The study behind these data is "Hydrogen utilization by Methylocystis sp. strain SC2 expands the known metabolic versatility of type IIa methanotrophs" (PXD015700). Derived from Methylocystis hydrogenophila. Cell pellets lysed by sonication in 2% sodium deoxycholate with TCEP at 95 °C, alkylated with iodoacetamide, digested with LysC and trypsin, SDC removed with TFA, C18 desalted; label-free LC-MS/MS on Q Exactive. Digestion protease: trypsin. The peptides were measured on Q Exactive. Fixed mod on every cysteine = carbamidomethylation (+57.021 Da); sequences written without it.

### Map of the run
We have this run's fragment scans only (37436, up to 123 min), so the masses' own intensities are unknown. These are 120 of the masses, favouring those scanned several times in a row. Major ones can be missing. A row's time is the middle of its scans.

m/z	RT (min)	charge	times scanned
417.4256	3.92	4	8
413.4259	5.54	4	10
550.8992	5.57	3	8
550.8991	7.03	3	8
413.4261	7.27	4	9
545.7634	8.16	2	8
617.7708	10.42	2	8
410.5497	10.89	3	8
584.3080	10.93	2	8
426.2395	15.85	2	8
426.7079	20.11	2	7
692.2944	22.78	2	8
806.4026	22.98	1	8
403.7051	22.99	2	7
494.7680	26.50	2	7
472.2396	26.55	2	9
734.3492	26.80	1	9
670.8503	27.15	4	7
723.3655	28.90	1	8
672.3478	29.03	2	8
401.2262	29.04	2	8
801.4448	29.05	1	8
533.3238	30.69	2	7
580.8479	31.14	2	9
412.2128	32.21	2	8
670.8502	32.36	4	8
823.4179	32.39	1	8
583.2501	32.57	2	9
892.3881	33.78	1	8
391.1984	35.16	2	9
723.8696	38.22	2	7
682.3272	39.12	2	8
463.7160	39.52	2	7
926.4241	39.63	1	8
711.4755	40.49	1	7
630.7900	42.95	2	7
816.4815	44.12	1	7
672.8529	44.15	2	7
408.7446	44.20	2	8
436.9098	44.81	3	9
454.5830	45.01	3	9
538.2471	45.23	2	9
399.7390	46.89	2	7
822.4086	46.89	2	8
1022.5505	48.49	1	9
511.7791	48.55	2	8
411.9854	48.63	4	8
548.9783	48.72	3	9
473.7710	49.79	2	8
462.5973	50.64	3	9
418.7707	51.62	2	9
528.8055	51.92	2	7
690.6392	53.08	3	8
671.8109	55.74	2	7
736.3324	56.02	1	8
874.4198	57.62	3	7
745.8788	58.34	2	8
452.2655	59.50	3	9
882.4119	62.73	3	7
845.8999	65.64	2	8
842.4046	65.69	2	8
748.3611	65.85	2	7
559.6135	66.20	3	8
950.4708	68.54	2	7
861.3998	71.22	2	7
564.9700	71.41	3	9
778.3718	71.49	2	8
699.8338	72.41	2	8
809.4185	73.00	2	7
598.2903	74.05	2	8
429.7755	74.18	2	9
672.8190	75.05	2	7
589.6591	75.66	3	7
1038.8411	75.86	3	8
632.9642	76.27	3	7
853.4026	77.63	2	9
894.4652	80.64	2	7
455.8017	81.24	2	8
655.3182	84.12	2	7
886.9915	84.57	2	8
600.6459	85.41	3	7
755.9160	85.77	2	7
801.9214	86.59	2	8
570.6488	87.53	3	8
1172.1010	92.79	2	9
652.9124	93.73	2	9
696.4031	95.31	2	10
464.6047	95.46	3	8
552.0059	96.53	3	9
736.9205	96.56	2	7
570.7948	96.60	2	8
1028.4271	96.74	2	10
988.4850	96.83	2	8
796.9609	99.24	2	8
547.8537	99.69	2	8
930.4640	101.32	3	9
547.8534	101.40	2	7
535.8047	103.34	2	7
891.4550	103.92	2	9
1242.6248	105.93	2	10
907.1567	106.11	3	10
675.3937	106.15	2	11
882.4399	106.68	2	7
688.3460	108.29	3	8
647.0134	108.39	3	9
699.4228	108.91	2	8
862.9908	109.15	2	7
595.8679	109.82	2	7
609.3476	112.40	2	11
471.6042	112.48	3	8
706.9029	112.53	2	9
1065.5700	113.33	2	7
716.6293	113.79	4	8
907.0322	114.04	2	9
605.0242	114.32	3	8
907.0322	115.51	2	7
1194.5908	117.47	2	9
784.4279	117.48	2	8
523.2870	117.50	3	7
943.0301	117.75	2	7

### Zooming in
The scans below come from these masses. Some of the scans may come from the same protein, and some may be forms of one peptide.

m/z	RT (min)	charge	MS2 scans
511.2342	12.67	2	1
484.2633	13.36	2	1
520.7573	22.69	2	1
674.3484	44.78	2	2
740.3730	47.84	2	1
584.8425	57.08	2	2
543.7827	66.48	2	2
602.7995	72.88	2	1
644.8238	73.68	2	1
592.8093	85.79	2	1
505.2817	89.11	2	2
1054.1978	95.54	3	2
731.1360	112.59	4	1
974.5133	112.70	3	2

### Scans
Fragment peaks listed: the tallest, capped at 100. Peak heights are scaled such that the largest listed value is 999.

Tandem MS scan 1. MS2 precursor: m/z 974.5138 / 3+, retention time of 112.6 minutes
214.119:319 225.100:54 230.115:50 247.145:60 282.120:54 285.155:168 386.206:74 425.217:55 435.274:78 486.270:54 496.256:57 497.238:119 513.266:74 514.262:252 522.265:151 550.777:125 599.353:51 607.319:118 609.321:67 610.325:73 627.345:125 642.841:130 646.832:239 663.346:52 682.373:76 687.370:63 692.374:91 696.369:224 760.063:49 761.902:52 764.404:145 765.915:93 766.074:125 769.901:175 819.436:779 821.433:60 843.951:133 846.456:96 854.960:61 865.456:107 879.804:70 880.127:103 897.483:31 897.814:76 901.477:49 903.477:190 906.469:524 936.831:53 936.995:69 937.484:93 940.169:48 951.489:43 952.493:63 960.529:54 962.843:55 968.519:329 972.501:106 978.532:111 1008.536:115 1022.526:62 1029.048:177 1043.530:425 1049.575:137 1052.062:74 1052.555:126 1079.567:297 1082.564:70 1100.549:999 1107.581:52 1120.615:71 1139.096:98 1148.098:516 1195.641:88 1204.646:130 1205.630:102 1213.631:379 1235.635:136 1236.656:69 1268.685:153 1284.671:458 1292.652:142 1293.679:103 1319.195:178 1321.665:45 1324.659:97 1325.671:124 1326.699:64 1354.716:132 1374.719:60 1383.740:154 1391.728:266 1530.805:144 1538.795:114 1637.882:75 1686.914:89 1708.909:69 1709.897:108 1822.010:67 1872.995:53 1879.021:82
Fragment annotation:
- y3, 435.274
- y7, 819.436
- y8, 906.469
- y9, 1043.530
- y9 2+, 522.265
- y10, 1100.549
- y10 2+, 550.777
- y11, 1213.631
- y11 2+, 607.319
- y12, 1284.671
- y12 2+, 642.841
- y13, 1383.740
- y13 2+, 692.374
- y14, 1530.805
- y14 2+, 765.915
- y16, 1686.914
- y16 2+, 843.951
- y17 2+, 901.477
- y18 2+, 936.995
- y19 2+, 972.501
- y20 2+, 1029.048
- y21 2+, 1079.567
- y22 2+, 1148.098
- y23 2+, 1204.646
- y25 2+, 1268.685
- y26 2+, 1319.195
- y26 3+, 879.804
- y27 2+, 1354.716
- y27 3+, 903.477
- b2, 214.119
- b3, 285.155
- b4, 386.206
- b6, 514.262
- b7, 627.345
- b8, 764.404
- b9, 865.456
- b10, 978.532
- b11, 1049.575
- b12, 1120.615
- b13, 1235.635
- b14, 1292.652
- b14 2+, 646.832
- b15, 1391.728
- b15 2+, 696.369
- b16, 1538.795
- b16 2+, 769.901
- b17, 1637.882
- b18, 1708.909
- b18 2+, 854.960
- b19, 1822.010
- b20, 1879.021
- b21 2+, 1008.536
- b22 2+, 1052.062
- y9-H2O 2+, 513.266
- y11-H2O, 1195.641
- y22-H2O 2+, 1139.096
- b5-H2O, 425.217
- b6-H2O, 496.256
- b6-NH3, 497.238
- b7-NH3, 610.325
- b10-H2O, 960.529
- b13-H2O 2+, 609.321
- b15-NH3, 1374.719
- b15-H2O 2+, 687.370
- a6, 486.270
- a7, 599.353
- precursor-H2O 3+, 968.519
- internal HS, 225.100
- internal ATG, 230.115
- internal VF, 247.145
- internal GHS, 282.120
- b22 2+ iso1, 1052.555
First choice: NVATGAIHTLAADGVFVAIGHSPASELFR
Confidence in the match: near certain
Also possible: nothing close

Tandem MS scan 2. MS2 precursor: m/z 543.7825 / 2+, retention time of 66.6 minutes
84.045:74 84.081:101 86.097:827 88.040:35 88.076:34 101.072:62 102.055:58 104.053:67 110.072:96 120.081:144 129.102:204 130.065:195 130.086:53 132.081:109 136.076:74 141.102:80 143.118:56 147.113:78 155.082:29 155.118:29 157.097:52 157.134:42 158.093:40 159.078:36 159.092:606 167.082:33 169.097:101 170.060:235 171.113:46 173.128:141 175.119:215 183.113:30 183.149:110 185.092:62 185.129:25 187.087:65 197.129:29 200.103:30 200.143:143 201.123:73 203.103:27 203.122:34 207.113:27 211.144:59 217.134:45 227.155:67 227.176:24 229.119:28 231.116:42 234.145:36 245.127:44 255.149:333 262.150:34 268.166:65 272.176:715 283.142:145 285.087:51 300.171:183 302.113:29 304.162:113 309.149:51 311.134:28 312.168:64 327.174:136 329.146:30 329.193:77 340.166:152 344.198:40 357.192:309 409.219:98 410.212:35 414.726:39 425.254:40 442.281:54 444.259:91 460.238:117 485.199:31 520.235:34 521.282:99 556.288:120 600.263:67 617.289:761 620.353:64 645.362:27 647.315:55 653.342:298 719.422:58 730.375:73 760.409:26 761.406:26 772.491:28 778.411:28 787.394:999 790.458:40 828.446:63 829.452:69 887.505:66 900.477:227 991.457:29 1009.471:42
Fragment annotation:
- y1, 175.119
- y2, 304.162
- y4, 520.235
- y5, 617.289
- y5 2+, 309.149
- y6, 730.375
- y7, 787.394
- y8, 900.477
- b2, 300.171
- b3, 357.192
- y1-NH3, 158.093
- y5-NH3, 600.263
- a2, 272.176
- internal LG-CO, 143.118
- internal PS-CO, 157.097
- internal PS-H2O, 167.082
- internal LG, 171.113
- internal LP-CO, 183.149
- internal PS, 185.092
- internal LP, 211.144
- internal GLP, 268.166
- E-H2O immonium, 84.045
- L/I immonium, 86.097
- E immonium, 102.055
- W immonium, 159.092
First choice: WLGLPSEER
Confidence in the match: near certain
Also possible: nothing close
Likely interfering peptide: SIPAVVAFQR (2+), giving b2 201.123, y4 521.282, y5 620.353, y6 719.422, y7 790.458, y8 887.505

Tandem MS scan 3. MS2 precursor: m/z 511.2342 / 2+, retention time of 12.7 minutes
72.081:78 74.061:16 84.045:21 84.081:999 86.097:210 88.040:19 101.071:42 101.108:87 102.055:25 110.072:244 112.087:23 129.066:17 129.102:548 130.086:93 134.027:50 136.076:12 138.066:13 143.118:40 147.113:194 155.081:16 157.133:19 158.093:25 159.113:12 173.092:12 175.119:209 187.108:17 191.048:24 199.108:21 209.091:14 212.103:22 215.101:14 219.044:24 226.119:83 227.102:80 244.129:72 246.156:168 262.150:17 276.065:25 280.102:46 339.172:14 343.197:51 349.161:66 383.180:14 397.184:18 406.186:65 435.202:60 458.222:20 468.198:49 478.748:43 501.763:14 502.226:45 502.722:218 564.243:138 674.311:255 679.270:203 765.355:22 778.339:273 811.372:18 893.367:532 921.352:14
Fragment annotation:
- y1, 175.119
- y3, 435.202
- y4, 564.243
- y5, 679.270
- y6, 778.339
- y7, 893.367
- b2, 244.129
- b3, 343.197
- b4, 458.222
- y1-NH3, 158.093
- b2-H2O, 226.119
- b2-NH3, 227.102
- a1, 101.108
- precursor-H2O 2+, 502.226
- precursor-NH3 2+, 502.722
- V immonium, 72.081
- E-H2O immonium, 84.045
- K-NH3 immonium, 84.081
- D immonium, 88.040
- E immonium, 102.055
- R-NH3 immonium, 112.087
First choice: KDVDEMER
Confidence in the match: near certain
Also possible: nothing close

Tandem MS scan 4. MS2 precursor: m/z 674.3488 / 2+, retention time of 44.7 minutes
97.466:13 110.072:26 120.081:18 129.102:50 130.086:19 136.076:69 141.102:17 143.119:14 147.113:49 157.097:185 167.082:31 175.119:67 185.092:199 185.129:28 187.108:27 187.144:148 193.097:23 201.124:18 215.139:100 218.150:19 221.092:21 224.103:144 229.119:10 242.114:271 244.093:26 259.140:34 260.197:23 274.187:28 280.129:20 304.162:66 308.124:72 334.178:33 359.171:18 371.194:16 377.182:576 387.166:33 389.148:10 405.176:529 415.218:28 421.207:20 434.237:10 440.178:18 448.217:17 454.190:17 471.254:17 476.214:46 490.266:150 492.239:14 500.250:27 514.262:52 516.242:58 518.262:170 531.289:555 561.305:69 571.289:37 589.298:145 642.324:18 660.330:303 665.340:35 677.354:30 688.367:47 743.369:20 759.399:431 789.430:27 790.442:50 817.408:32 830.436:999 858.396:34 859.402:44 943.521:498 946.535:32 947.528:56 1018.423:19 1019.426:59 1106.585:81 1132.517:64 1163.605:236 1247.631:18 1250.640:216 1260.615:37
Fragment annotation:
- y1, 175.119
- y4, 434.237
- y5, 531.289
- y6, 660.330
- y7, 759.399
- y8, 830.436
- y9, 943.521
- y10, 1106.585
- y11, 1163.605
- y12, 1250.640
- b2, 185.092
- b3, 242.114
- b4, 405.176
- b5, 518.262
- b6, 589.298
- b7, 688.367
- b8, 817.408
- y2-NH3, 259.140
- y5-NH3, 514.262
- y6-H2O, 642.324
- b2-H2O, 167.082
- b3-H2O, 224.103
- b4-H2O, 387.166
- b5-H2O, 500.250
- b6-H2O, 571.289
- a2, 157.097
- a4, 377.182
- a5, 490.266
- a6, 561.305
- precursor-H2O 2+, 665.340
- internal IA, 185.129
- internal GY-CO, 193.097
- internal VE-CO, 201.124
- internal GY, 221.092
- internal VE, 229.119
- internal SGY, 308.124
- internal GYI, 334.178
- internal SGYI, 421.207
- Y immonium, 136.076
First choice: PSGYIAVEPGTTR
Confidence in the match: near certain
Also possible: nothing close

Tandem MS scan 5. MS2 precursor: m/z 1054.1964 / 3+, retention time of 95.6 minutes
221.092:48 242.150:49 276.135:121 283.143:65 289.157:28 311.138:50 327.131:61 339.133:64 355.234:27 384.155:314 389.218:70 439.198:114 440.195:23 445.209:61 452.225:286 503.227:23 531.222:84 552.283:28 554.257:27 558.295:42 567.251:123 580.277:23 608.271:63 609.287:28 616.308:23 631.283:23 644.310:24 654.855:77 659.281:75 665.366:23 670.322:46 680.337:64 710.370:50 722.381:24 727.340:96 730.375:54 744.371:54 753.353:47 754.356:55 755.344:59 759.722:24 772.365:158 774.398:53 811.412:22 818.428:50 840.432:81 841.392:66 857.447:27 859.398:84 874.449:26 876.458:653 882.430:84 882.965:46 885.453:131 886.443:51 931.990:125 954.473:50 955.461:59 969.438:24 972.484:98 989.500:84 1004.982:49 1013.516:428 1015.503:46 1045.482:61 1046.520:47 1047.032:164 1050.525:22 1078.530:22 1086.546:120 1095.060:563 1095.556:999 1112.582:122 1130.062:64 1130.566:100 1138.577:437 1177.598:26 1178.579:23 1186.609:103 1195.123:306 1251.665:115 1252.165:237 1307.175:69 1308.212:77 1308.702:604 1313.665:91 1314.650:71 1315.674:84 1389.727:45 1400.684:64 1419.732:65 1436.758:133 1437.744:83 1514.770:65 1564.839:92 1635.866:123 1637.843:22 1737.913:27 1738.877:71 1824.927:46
Fragment annotation:
- y2, 289.157
- y3, 452.225
- y4, 567.251
- y5, 680.337
- y7, 876.458
- y8, 1013.516
- y9, 1112.582
- y11, 1308.702
- y11 2+, 654.855
- y12, 1436.758
- y13, 1564.839
- y14, 1635.866
- y14 2+, 818.428
- y16 2+, 931.990
- y17 2+, 989.500
- y18 2+, 1046.520
- y19 2+, 1095.060
- y20 2+, 1138.577
- y21 2+, 1195.123
- y22 2+, 1251.665
- y23 2+, 1315.674
- b2, 221.092
- b3, 384.155
- b4, 531.222
- b5, 659.281
- b6, 772.365
- b7, 885.453
- b8, 972.484
- y9-NH3, 1095.556
- y12-NH3, 1419.732
- y12-NH3 2+, 710.370
- y13-NH3 2+, 774.398
- y19-NH3 2+, 1086.546
- y20-NH3 2+, 1130.062
- y21-NH3 2+, 1186.609
- y23-NH3 2+, 1307.175
- b6-H2O, 754.356
- b6-NH3, 755.344
- b8-H2O, 954.473
- b8-NH3, 955.461
- a4, 503.227
- a5, 631.283
- a6, 744.371
- internal QL, 242.150
- internal FQ, 276.135
- internal YF-CO, 283.143
- internal YF, 311.138
- internal YY, 327.131
- internal QLL, 355.234
- internal FQL, 389.218
- internal YFQ, 439.198
- internal YFQL, 552.283
- internal PNDVQ, 554.257
- y20-NH3 2+ iso1, 1130.566
- y22 2+ iso1, 1252.165
First choice: GYYFQLLSPNDVQAQQPVVHPVIDYNR
Confidence in the match: near certain
Also possible: nothing close

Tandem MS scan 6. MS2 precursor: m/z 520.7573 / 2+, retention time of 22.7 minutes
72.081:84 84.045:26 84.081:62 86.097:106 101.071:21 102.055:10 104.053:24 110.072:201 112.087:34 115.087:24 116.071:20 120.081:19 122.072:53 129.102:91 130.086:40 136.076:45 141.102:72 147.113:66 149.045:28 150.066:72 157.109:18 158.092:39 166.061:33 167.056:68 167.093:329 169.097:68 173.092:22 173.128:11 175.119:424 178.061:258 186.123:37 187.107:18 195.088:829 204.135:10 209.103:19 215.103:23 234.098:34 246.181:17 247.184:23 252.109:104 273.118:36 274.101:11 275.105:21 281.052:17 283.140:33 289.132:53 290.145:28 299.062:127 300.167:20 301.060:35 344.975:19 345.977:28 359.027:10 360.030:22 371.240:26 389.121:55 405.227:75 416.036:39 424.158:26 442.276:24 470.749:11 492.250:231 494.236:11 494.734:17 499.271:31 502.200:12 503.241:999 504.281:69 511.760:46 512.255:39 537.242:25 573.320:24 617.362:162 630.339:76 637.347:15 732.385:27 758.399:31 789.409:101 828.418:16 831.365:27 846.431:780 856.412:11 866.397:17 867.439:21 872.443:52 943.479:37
Fragment annotation:
- y1, 175.119
- y2, 290.145
- y4, 504.281
- y5, 617.362
- y6, 732.385
- y7, 789.409
- y8, 846.431
- y9 2+, 492.250
- b2, 195.088
- b3, 252.109
- b5, 424.158
- b6, 537.242
- b9, 866.397
- y1-H2O, 157.109
- y1-NH3, 158.092
- y2-NH3, 273.118
- y8-H2O, 828.418
- b3-H2O, 234.098
- a2, 167.093
- L/I immonium, 86.097
- H immonium, 110.072
- R-NH3 immonium, 112.087
First choice: GHGGDITLDR
Confidence in the match: near certain
Also possible: nothing close

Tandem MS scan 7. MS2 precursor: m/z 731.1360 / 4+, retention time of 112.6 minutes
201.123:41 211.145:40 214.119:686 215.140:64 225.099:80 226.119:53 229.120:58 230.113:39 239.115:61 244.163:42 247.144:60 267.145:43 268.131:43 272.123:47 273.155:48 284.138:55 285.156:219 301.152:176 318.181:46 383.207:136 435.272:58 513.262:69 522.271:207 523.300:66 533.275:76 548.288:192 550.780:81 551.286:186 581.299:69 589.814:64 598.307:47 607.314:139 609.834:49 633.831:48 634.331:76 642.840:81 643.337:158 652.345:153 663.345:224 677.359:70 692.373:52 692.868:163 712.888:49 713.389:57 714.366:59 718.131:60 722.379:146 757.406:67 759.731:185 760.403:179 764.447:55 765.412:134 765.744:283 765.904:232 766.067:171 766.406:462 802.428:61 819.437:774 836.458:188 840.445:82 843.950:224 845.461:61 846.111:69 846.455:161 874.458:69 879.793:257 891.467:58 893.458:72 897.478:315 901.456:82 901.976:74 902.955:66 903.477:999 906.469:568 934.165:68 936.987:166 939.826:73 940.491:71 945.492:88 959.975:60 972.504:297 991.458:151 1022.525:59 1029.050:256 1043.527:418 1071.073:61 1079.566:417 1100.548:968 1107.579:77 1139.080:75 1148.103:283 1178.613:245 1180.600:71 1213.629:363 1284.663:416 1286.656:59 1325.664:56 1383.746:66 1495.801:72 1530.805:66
Same neutral mass as scan 1, in a different charge state and at about the same time. Recurring here: that scan's y17 2+, y18 2+, y19 2+, y20 2+, y21 2+, y22 2+, y26 3+ and y27 3+.
Fragment annotation:
- y3, 435.272
- y6, 722.379
- y7, 819.437
- y8, 906.469
- y9, 1043.527
- y9 2+, 522.271
- y10, 1100.548
- y10 2+, 550.780
- y11, 1213.629
- y11 2+, 607.314
- y12, 1284.663
- y12 2+, 642.840
- y13, 1383.746
- y13 2+, 692.373
- y14, 1530.805
- y14 2+, 765.904
- y16 2+, 843.950
- y17 2+, 901.456
- y18 2+, 936.987
- y19 2+, 972.504
- y20 2+, 1029.050
- y21 2+, 1079.566
- y22 2+, 1148.103
- y22 3+, 765.744
- y25 3+, 846.111
- y26 3+, 879.793
- y27 3+, 903.477
- b2, 214.119
- b3, 285.156
- y5-NH3, 634.331
- y9-H2O 2+, 513.262
- y11-H2O 2+, 598.307
- y12-H2O 2+, 633.831
- y14-NH3 2+, 757.406
- y21-NH3 2+, 1071.073
- y22-H2O 2+, 1139.080
- b3-H2O, 267.145
- b3-NH3, 268.131
- b18-NH3 2+, 846.455
- internal TL, 215.140
- internal HS, 225.099
- internal ATG, 230.113
- internal HT, 239.115
- internal VF, 247.144
- internal DGV, 272.123
- internal ATGA, 301.152
- internal FVA, 318.181
First choice: NVATGAIHTLAADGVFVAIGHSPASELFR
Confidence in the match: near certain
Also possible: nothing close

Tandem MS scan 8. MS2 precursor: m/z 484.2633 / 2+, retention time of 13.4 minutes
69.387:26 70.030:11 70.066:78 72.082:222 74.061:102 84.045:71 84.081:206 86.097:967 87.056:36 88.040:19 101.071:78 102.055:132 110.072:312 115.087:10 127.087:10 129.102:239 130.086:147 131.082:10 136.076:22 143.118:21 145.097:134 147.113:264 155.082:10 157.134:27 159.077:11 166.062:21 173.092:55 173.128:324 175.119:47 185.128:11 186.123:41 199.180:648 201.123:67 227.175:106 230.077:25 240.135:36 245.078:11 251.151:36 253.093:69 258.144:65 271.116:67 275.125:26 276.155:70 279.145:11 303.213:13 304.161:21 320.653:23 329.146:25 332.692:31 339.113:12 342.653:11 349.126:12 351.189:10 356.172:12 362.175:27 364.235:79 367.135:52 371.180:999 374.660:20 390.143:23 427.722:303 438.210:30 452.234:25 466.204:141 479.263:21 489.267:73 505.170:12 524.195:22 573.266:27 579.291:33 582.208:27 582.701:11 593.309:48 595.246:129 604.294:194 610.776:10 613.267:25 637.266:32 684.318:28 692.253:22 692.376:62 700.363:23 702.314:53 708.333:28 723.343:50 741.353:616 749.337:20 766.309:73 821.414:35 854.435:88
Fragment annotation:
- y1, 147.113
- y2, 276.155
- y4, 489.267
- y5, 604.294
- y6, 741.353
- y6 2+, 371.180
- y7, 854.435
- y7 2+, 427.722
- b2, 227.175
- b3, 364.235
- b4, 479.263
- b4 2+, 240.135
- b5, 593.309
- b6, 692.376
- b7, 821.414
- y1-H2O, 129.102
- y1-NH3, 130.086
- y2-H2O, 258.144
- y6-H2O, 723.343
- y6-H2O 2+, 362.175
- a2, 199.180
- internal DN, 230.077
- internal IH, 251.151
- internal HD, 253.093
- internal DNV, 329.146
- internal HDN, 367.135
- internal HDNV, 466.204
- V immonium, 72.082
- E-H2O immonium, 84.045
- K-NH3 immonium, 84.081
- L/I immonium, 86.097
- N immonium, 87.056
- D immonium, 88.040
- E immonium, 102.055
- H immonium, 110.072
First choice: IIHDNVEK
Confidence in the match: near certain
Also possible: nothing close

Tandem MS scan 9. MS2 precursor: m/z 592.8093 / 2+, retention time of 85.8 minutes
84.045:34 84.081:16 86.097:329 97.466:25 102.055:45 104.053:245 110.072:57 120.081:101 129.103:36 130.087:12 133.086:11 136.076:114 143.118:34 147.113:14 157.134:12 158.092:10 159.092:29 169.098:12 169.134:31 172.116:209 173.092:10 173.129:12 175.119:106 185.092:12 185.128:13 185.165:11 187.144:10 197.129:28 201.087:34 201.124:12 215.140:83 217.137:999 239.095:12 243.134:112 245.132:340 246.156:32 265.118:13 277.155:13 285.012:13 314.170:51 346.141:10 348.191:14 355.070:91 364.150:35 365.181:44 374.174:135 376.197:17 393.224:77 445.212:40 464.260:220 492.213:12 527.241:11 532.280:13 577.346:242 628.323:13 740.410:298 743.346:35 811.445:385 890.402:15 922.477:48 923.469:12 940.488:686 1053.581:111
Fragment annotation: nothing assigned
First choice: no reliable match

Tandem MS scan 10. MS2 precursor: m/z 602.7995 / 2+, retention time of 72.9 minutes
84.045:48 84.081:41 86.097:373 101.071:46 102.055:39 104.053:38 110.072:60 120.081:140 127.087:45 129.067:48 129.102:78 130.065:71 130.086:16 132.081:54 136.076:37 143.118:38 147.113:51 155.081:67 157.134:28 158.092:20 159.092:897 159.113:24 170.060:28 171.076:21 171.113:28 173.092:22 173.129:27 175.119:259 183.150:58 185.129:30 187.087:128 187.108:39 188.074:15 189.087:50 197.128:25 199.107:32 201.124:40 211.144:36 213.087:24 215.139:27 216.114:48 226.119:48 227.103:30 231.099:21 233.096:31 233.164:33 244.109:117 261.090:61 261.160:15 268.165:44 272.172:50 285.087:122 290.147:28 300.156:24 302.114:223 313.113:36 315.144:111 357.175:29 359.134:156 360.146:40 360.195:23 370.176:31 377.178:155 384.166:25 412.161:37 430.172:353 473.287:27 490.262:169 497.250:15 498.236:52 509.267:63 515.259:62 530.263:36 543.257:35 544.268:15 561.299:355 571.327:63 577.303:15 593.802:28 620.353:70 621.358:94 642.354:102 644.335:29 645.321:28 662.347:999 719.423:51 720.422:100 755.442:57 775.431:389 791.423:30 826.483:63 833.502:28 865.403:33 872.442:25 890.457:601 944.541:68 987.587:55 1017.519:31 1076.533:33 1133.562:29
Fragment annotation:
- y1, 175.119
- y2, 290.147
- y3, 377.178
- y4, 490.262
- y5, 561.299
- y6, 662.347
- y7, 775.431
- y8, 890.457
- y9, 1076.533
- y10, 1133.562
- b2, 129.067
- b3, 315.144
- b4, 430.172
- b5, 543.257
- y1-NH3, 158.092
- y5-NH3, 544.268
- y6-H2O, 644.335
- y6-NH3, 645.321
- y8-H2O, 872.442
- y9-NH3 2+, 530.263
- b4-H2O, 412.161
- a2, 101.071
- a5, 515.259
- precursor-H2O 2+, 593.802
- internal TA-H2O, 155.081
- internal AL-CO, 157.134
- internal TA, 173.092
- internal LS-CO, 173.129
- internal AL, 185.129
- internal IT-H2O, 197.128
- internal LS, 201.124
- internal IT, 215.139
- internal GW-CO, 216.114
- internal GW, 244.109
- internal WD, 302.114
- internal GWD, 359.134
- L/I immonium, 86.097
- W immonium, 159.092
First choice: AGWDITALSDR
Confidence in the match: near certain
Also possible: nothing close

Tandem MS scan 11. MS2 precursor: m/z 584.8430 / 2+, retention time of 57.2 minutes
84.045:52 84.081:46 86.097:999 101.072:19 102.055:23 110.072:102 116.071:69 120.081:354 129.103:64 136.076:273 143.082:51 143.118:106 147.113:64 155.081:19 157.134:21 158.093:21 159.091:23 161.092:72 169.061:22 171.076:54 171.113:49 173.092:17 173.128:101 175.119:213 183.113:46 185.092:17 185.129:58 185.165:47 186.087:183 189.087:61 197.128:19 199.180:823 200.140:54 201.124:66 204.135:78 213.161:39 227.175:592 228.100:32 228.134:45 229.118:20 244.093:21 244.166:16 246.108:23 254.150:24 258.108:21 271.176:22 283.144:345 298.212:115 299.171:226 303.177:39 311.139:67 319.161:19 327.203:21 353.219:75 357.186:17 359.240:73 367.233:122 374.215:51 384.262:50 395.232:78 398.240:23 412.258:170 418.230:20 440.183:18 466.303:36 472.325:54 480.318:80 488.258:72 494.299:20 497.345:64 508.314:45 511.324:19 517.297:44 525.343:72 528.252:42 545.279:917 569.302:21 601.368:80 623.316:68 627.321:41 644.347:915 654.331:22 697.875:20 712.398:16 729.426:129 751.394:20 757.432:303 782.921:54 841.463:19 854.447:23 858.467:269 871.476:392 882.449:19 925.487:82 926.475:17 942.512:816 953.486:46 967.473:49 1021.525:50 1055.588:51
Fragment annotation:
- y1, 175.119
- y2, 303.177
- y3, 374.215
- y4, 488.258
- y5, 545.279
- y6, 644.347
- y7, 757.432
- y8, 871.476
- y9, 942.512
- y10, 1055.588
- b2, 227.175
- b3, 298.212
- b4, 412.258
- b5, 525.343
- y1-NH3, 158.093
- y3-NH3, 357.186
- y5-NH3, 528.252
- y6-NH3, 627.321
- y8-NH3, 854.447
- y9-NH3, 925.487
- b4-NH3, 395.232
- b5-NH3, 508.314
- a2, 199.180
- a4, 384.262
- a5, 497.345
- internal LA-CO, 157.134
- internal LA, 185.129
- internal LV-CO, 185.165
- internal AN, 186.087
- internal NL-CO, 200.140
- internal LV, 213.161
- internal NL, 228.134
- internal LAN, 299.171
- internal NLV, 327.203
- internal ANLV, 398.240
- Q-NH3 immonium, 84.045
- L/I immonium, 86.097
- Q immonium, 101.072
First choice: LLANLVGNAQR
Confidence in the match: near certain
Also possible: nothing close

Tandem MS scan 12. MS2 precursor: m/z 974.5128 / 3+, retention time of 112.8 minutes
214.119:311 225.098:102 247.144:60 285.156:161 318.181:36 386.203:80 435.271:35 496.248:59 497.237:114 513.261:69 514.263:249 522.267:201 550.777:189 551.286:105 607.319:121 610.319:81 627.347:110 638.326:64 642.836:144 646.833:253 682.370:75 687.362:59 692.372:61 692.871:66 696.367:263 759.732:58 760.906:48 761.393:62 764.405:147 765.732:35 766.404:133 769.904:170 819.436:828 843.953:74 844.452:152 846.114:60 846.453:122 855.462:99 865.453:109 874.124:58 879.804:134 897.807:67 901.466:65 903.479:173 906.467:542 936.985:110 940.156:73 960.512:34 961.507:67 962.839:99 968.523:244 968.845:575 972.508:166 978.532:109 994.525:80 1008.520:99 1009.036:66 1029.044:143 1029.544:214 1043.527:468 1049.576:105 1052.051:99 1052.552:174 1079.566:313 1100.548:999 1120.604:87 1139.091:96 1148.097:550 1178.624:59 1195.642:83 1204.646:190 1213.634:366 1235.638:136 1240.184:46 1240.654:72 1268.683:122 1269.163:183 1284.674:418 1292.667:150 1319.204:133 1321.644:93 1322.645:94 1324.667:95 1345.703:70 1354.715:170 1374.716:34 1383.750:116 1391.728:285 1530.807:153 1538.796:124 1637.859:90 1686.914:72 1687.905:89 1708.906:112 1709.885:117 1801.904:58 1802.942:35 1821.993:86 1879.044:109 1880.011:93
The same neutral mass as scan 7, in a different charge state and at about the same time. The peaks in common include that scan's y16 2+, y17 2+, y18 2+, y19 2+, y20 2+, y21 2+, y22 2+ and y27 3+.
Fragment annotation:
- y3, 435.271
- y7, 819.436
- y8, 906.467
- y9, 1043.527
- y9 2+, 522.267
- y10, 1100.548
- y10 2+, 550.777
- y11, 1213.634
- y11 2+, 607.319
- y12, 1284.674
- y12 2+, 642.836
- y13, 1383.750
- y13 2+, 692.372
- y14, 1530.807
- y16 2+, 843.953
- y17 2+, 901.466
- y18 2+, 936.985
- y19 2+, 972.508
- y20 2+, 1029.044
- y21 2+, 1079.566
- y22 2+, 1148.097
- y23 2+, 1204.646
- y26 2+, 1319.204
- y27 2+, 1354.715
- y27 3+, 903.479
- b2, 214.119
- b3, 285.156
- b4, 386.203
- b6, 514.263
- b7, 627.347
- b8, 764.405
- b9, 865.453
- b10, 978.532
- b11, 1049.576
- b12, 1120.604
- b13, 1235.638
- b14, 1292.667
- b14 2+, 646.833
- b15, 1391.728
- b15 2+, 696.367
- b16, 1538.796
- b16 2+, 769.904
- b17, 1637.859
- b18, 1708.906
- b19, 1821.993
- b22 2+, 1052.051
- y9-H2O 2+, 513.261
- y22-H2O 2+, 1139.091
- y27-H2O 2+, 1345.703
- b6-H2O, 496.248
- b6-NH3, 497.237
- b7-NH3, 610.319
- b10-NH3, 961.507
- b14-NH3 2+, 638.326
- b15-H2O 2+, 687.362
- b16-NH3 2+, 761.393
- precursor-NH3 3+, 968.845
- internal HS, 225.098
- internal VF, 247.144
- internal FVA, 318.181
- y13 2+ iso1, 692.871
- y20 2+ iso1, 1029.544
- b22 2+ iso1, 1052.552
First choice: NVATGAIHTLAADGVFVAIGHSPASELFR
Confidence in the match: near certain
Also possible: nothing close

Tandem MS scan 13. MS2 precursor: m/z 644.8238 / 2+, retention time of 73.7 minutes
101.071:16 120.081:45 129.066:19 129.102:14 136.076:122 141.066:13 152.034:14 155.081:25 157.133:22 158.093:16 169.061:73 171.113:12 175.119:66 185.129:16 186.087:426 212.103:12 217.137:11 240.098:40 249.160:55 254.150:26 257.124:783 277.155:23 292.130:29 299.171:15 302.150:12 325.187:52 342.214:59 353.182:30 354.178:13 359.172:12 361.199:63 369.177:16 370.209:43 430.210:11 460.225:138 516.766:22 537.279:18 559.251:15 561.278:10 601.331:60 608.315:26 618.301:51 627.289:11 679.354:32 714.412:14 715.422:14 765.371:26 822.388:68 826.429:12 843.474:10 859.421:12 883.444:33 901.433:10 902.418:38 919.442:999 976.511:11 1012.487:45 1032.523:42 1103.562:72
Fragment annotation:
- y1, 175.119
- y2, 361.199
- y4, 561.278
- y5, 618.301
- y6, 765.371
- y7, 822.388
- y8, 919.442
- y8 2+, 460.225
- y9, 1032.523
- y9 2+, 516.766
- y10, 1103.562
- b2, 186.087
- b3, 257.124
- b4, 370.209
- y8-H2O, 901.433
- y8-NH3, 902.418
- b2-NH3, 169.061
- b3-NH3, 240.098
- b4-NH3, 353.182
- a2, 158.093
- a4, 342.214
- internal GA, 129.066
- internal PG, 155.081
- internal AL-CO, 157.133
- internal AL, 185.129
- internal PGF, 302.150
- internal PGFG, 359.172
- internal PGFGA, 430.210
- internal PGFGAE, 559.251
- Q immonium, 101.071
- F immonium, 120.081
First choice: GQALPGFGAEWR
Confidence in the match: near certain
Also possible: nothing close
Likely interfering peptide: YLEGFAAGFSAR (2+), giving b2 277.155, y5 537.279, y6 608.315, y7 679.354, y9 883.444, y10 1012.487

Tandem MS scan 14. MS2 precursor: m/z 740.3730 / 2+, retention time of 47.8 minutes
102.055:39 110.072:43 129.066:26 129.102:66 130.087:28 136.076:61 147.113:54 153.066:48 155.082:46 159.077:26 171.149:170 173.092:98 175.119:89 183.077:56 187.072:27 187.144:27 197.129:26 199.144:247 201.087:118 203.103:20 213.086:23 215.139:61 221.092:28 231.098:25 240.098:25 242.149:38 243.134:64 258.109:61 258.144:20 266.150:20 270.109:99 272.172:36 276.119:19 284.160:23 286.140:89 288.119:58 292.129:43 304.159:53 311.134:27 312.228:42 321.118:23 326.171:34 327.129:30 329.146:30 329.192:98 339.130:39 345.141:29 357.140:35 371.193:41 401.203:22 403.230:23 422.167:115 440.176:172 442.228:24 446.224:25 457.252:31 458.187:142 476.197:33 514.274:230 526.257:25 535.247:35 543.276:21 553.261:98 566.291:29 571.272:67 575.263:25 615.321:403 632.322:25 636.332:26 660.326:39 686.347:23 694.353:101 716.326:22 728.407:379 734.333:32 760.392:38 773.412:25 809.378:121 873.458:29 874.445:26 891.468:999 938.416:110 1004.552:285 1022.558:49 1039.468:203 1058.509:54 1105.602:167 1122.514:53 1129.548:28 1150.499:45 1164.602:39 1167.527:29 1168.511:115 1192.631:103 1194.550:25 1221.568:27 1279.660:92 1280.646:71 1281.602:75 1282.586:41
Fragment annotation:
- y1, 175.119
- y2, 272.172
- y3, 329.192
- y4, 457.252
- y5, 514.274
- y6, 615.321
- y7, 728.407
- y8, 891.468
- y9, 1004.552
- y10, 1105.602
- y11, 1192.631
- y12, 1279.660
- b2, 201.087
- b3, 288.119
- b5, 476.197
- y8-H2O, 873.458
- y8-NH3, 874.445
- b2-H2O, 183.077
- b3-H2O, 270.109
- b4-H2O, 357.140
- b5-H2O, 458.187
- b6-H2O, 571.272
- b7-H2O, 734.333
- a1, 102.055
- a2, 173.092
- internal GP, 155.082
- internal AS, 159.077
- internal TI-CO, 187.144
- internal TI-H2O, 197.129
- internal TI, 215.139
- internal SST-H2O, 258.109
- internal SST, 276.119
- Y immonium, 136.076
First choice: EASSTIYLTGQGPR
Confidence in the match: near certain
Also possible: nothing close

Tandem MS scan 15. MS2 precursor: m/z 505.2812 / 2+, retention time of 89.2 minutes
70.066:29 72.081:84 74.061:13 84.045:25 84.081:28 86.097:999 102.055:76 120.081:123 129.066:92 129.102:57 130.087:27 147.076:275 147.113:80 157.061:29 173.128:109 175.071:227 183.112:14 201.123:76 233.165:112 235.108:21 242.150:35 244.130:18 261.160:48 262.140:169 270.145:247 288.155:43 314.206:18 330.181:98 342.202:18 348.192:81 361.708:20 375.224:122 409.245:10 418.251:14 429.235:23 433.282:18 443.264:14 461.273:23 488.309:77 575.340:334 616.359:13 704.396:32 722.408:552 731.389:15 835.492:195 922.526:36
Fragment annotation:
- y1, 147.113
- y2, 262.140
- y3, 375.224
- y4, 488.309
- y5, 575.340
- y6, 722.408
- y6 2+, 361.708
- y7, 835.492
- y7 2+, 418.251
- y8, 922.526
- b2, 175.071
- b3, 288.155
- y1-H2O, 129.102
- y1-NH3, 130.087
- y2-H2O, 244.130
- y6-H2O, 704.396
- y7-H2O 2+, 409.245
- b2-H2O, 157.061
- b3-H2O, 270.145
- a2, 147.076
- internal SL-CO, 173.128
- internal SL-H2O, 183.112
- internal SL, 201.123
- internal LF-CO, 233.165
- internal FS, 235.108
- internal LF, 261.160
- internal SLL, 314.206
- internal SLF-H2O, 330.181
- internal LLD, 342.202
- internal SLF, 348.192
- internal SLLD, 429.235
- internal LFSL, 461.273
- K-NH3 immonium, 84.081
- L/I immonium, 86.097
- F immonium, 120.081
First choice: SSLFSLLDK
Confidence in the match: near certain
Also possible: nothing close

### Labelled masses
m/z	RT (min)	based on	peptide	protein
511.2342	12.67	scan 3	KDVDEMER	histidine kinase (A0ABX6EDC4)
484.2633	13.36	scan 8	IIHDNVEK	lptD
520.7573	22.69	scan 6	GHGGDITLDR	histidine kinase (A0ABX6EDC4)
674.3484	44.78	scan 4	PSGYIAVEPGTTR	trxB
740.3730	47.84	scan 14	EASSTIYLTGQGPR	lptD
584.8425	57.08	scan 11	LLANLVGNAQR	histidine kinase (A0ABX6EDC4)
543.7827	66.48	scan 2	WLGLPSEER	a variant or close relative of trxB
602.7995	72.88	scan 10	AGWDITALSDR	lptD
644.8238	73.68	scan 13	GQALPGFGAEWR	lptD
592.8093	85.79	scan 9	unlabelled	-
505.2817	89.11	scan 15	SSLFSLLDK	histidine kinase (A0ABX6EDC4)
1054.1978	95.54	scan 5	GYYFQLLSPNDVQAQQPVVHPVIDYNR	lptD
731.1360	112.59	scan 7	NVATGAIHTLAADGVFVAIGHSPASELFR	trxB
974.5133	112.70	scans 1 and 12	NVATGAIHTLAADGVFVAIGHSPASELFR	trxB

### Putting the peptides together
- Scans 1, 2, 4, 7 and 12: 3 peptides of Thioredoxin reductase (trxB, A0A3G8M4D4, Methylocystis rosea) or of its close relatives.
- Scans 3, 6, 11 and 15: 4 peptides of histidine kinase (F7D13_00845, A0ABX6EDC4, Methylocystis rosea). These scans cover residues 120-128, 290-297, 357-367 and 433-442 of its 456 residues.
- Scans 5, 8, 10, 13 and 14: 5 peptides of LPS-assembly protein LptD (lptD, A0ABX6EG30, Methylocystis rosea). These scans cover residues 174-181, 317-327, 347-360, 367-393 and 536-547 of its 860 residues.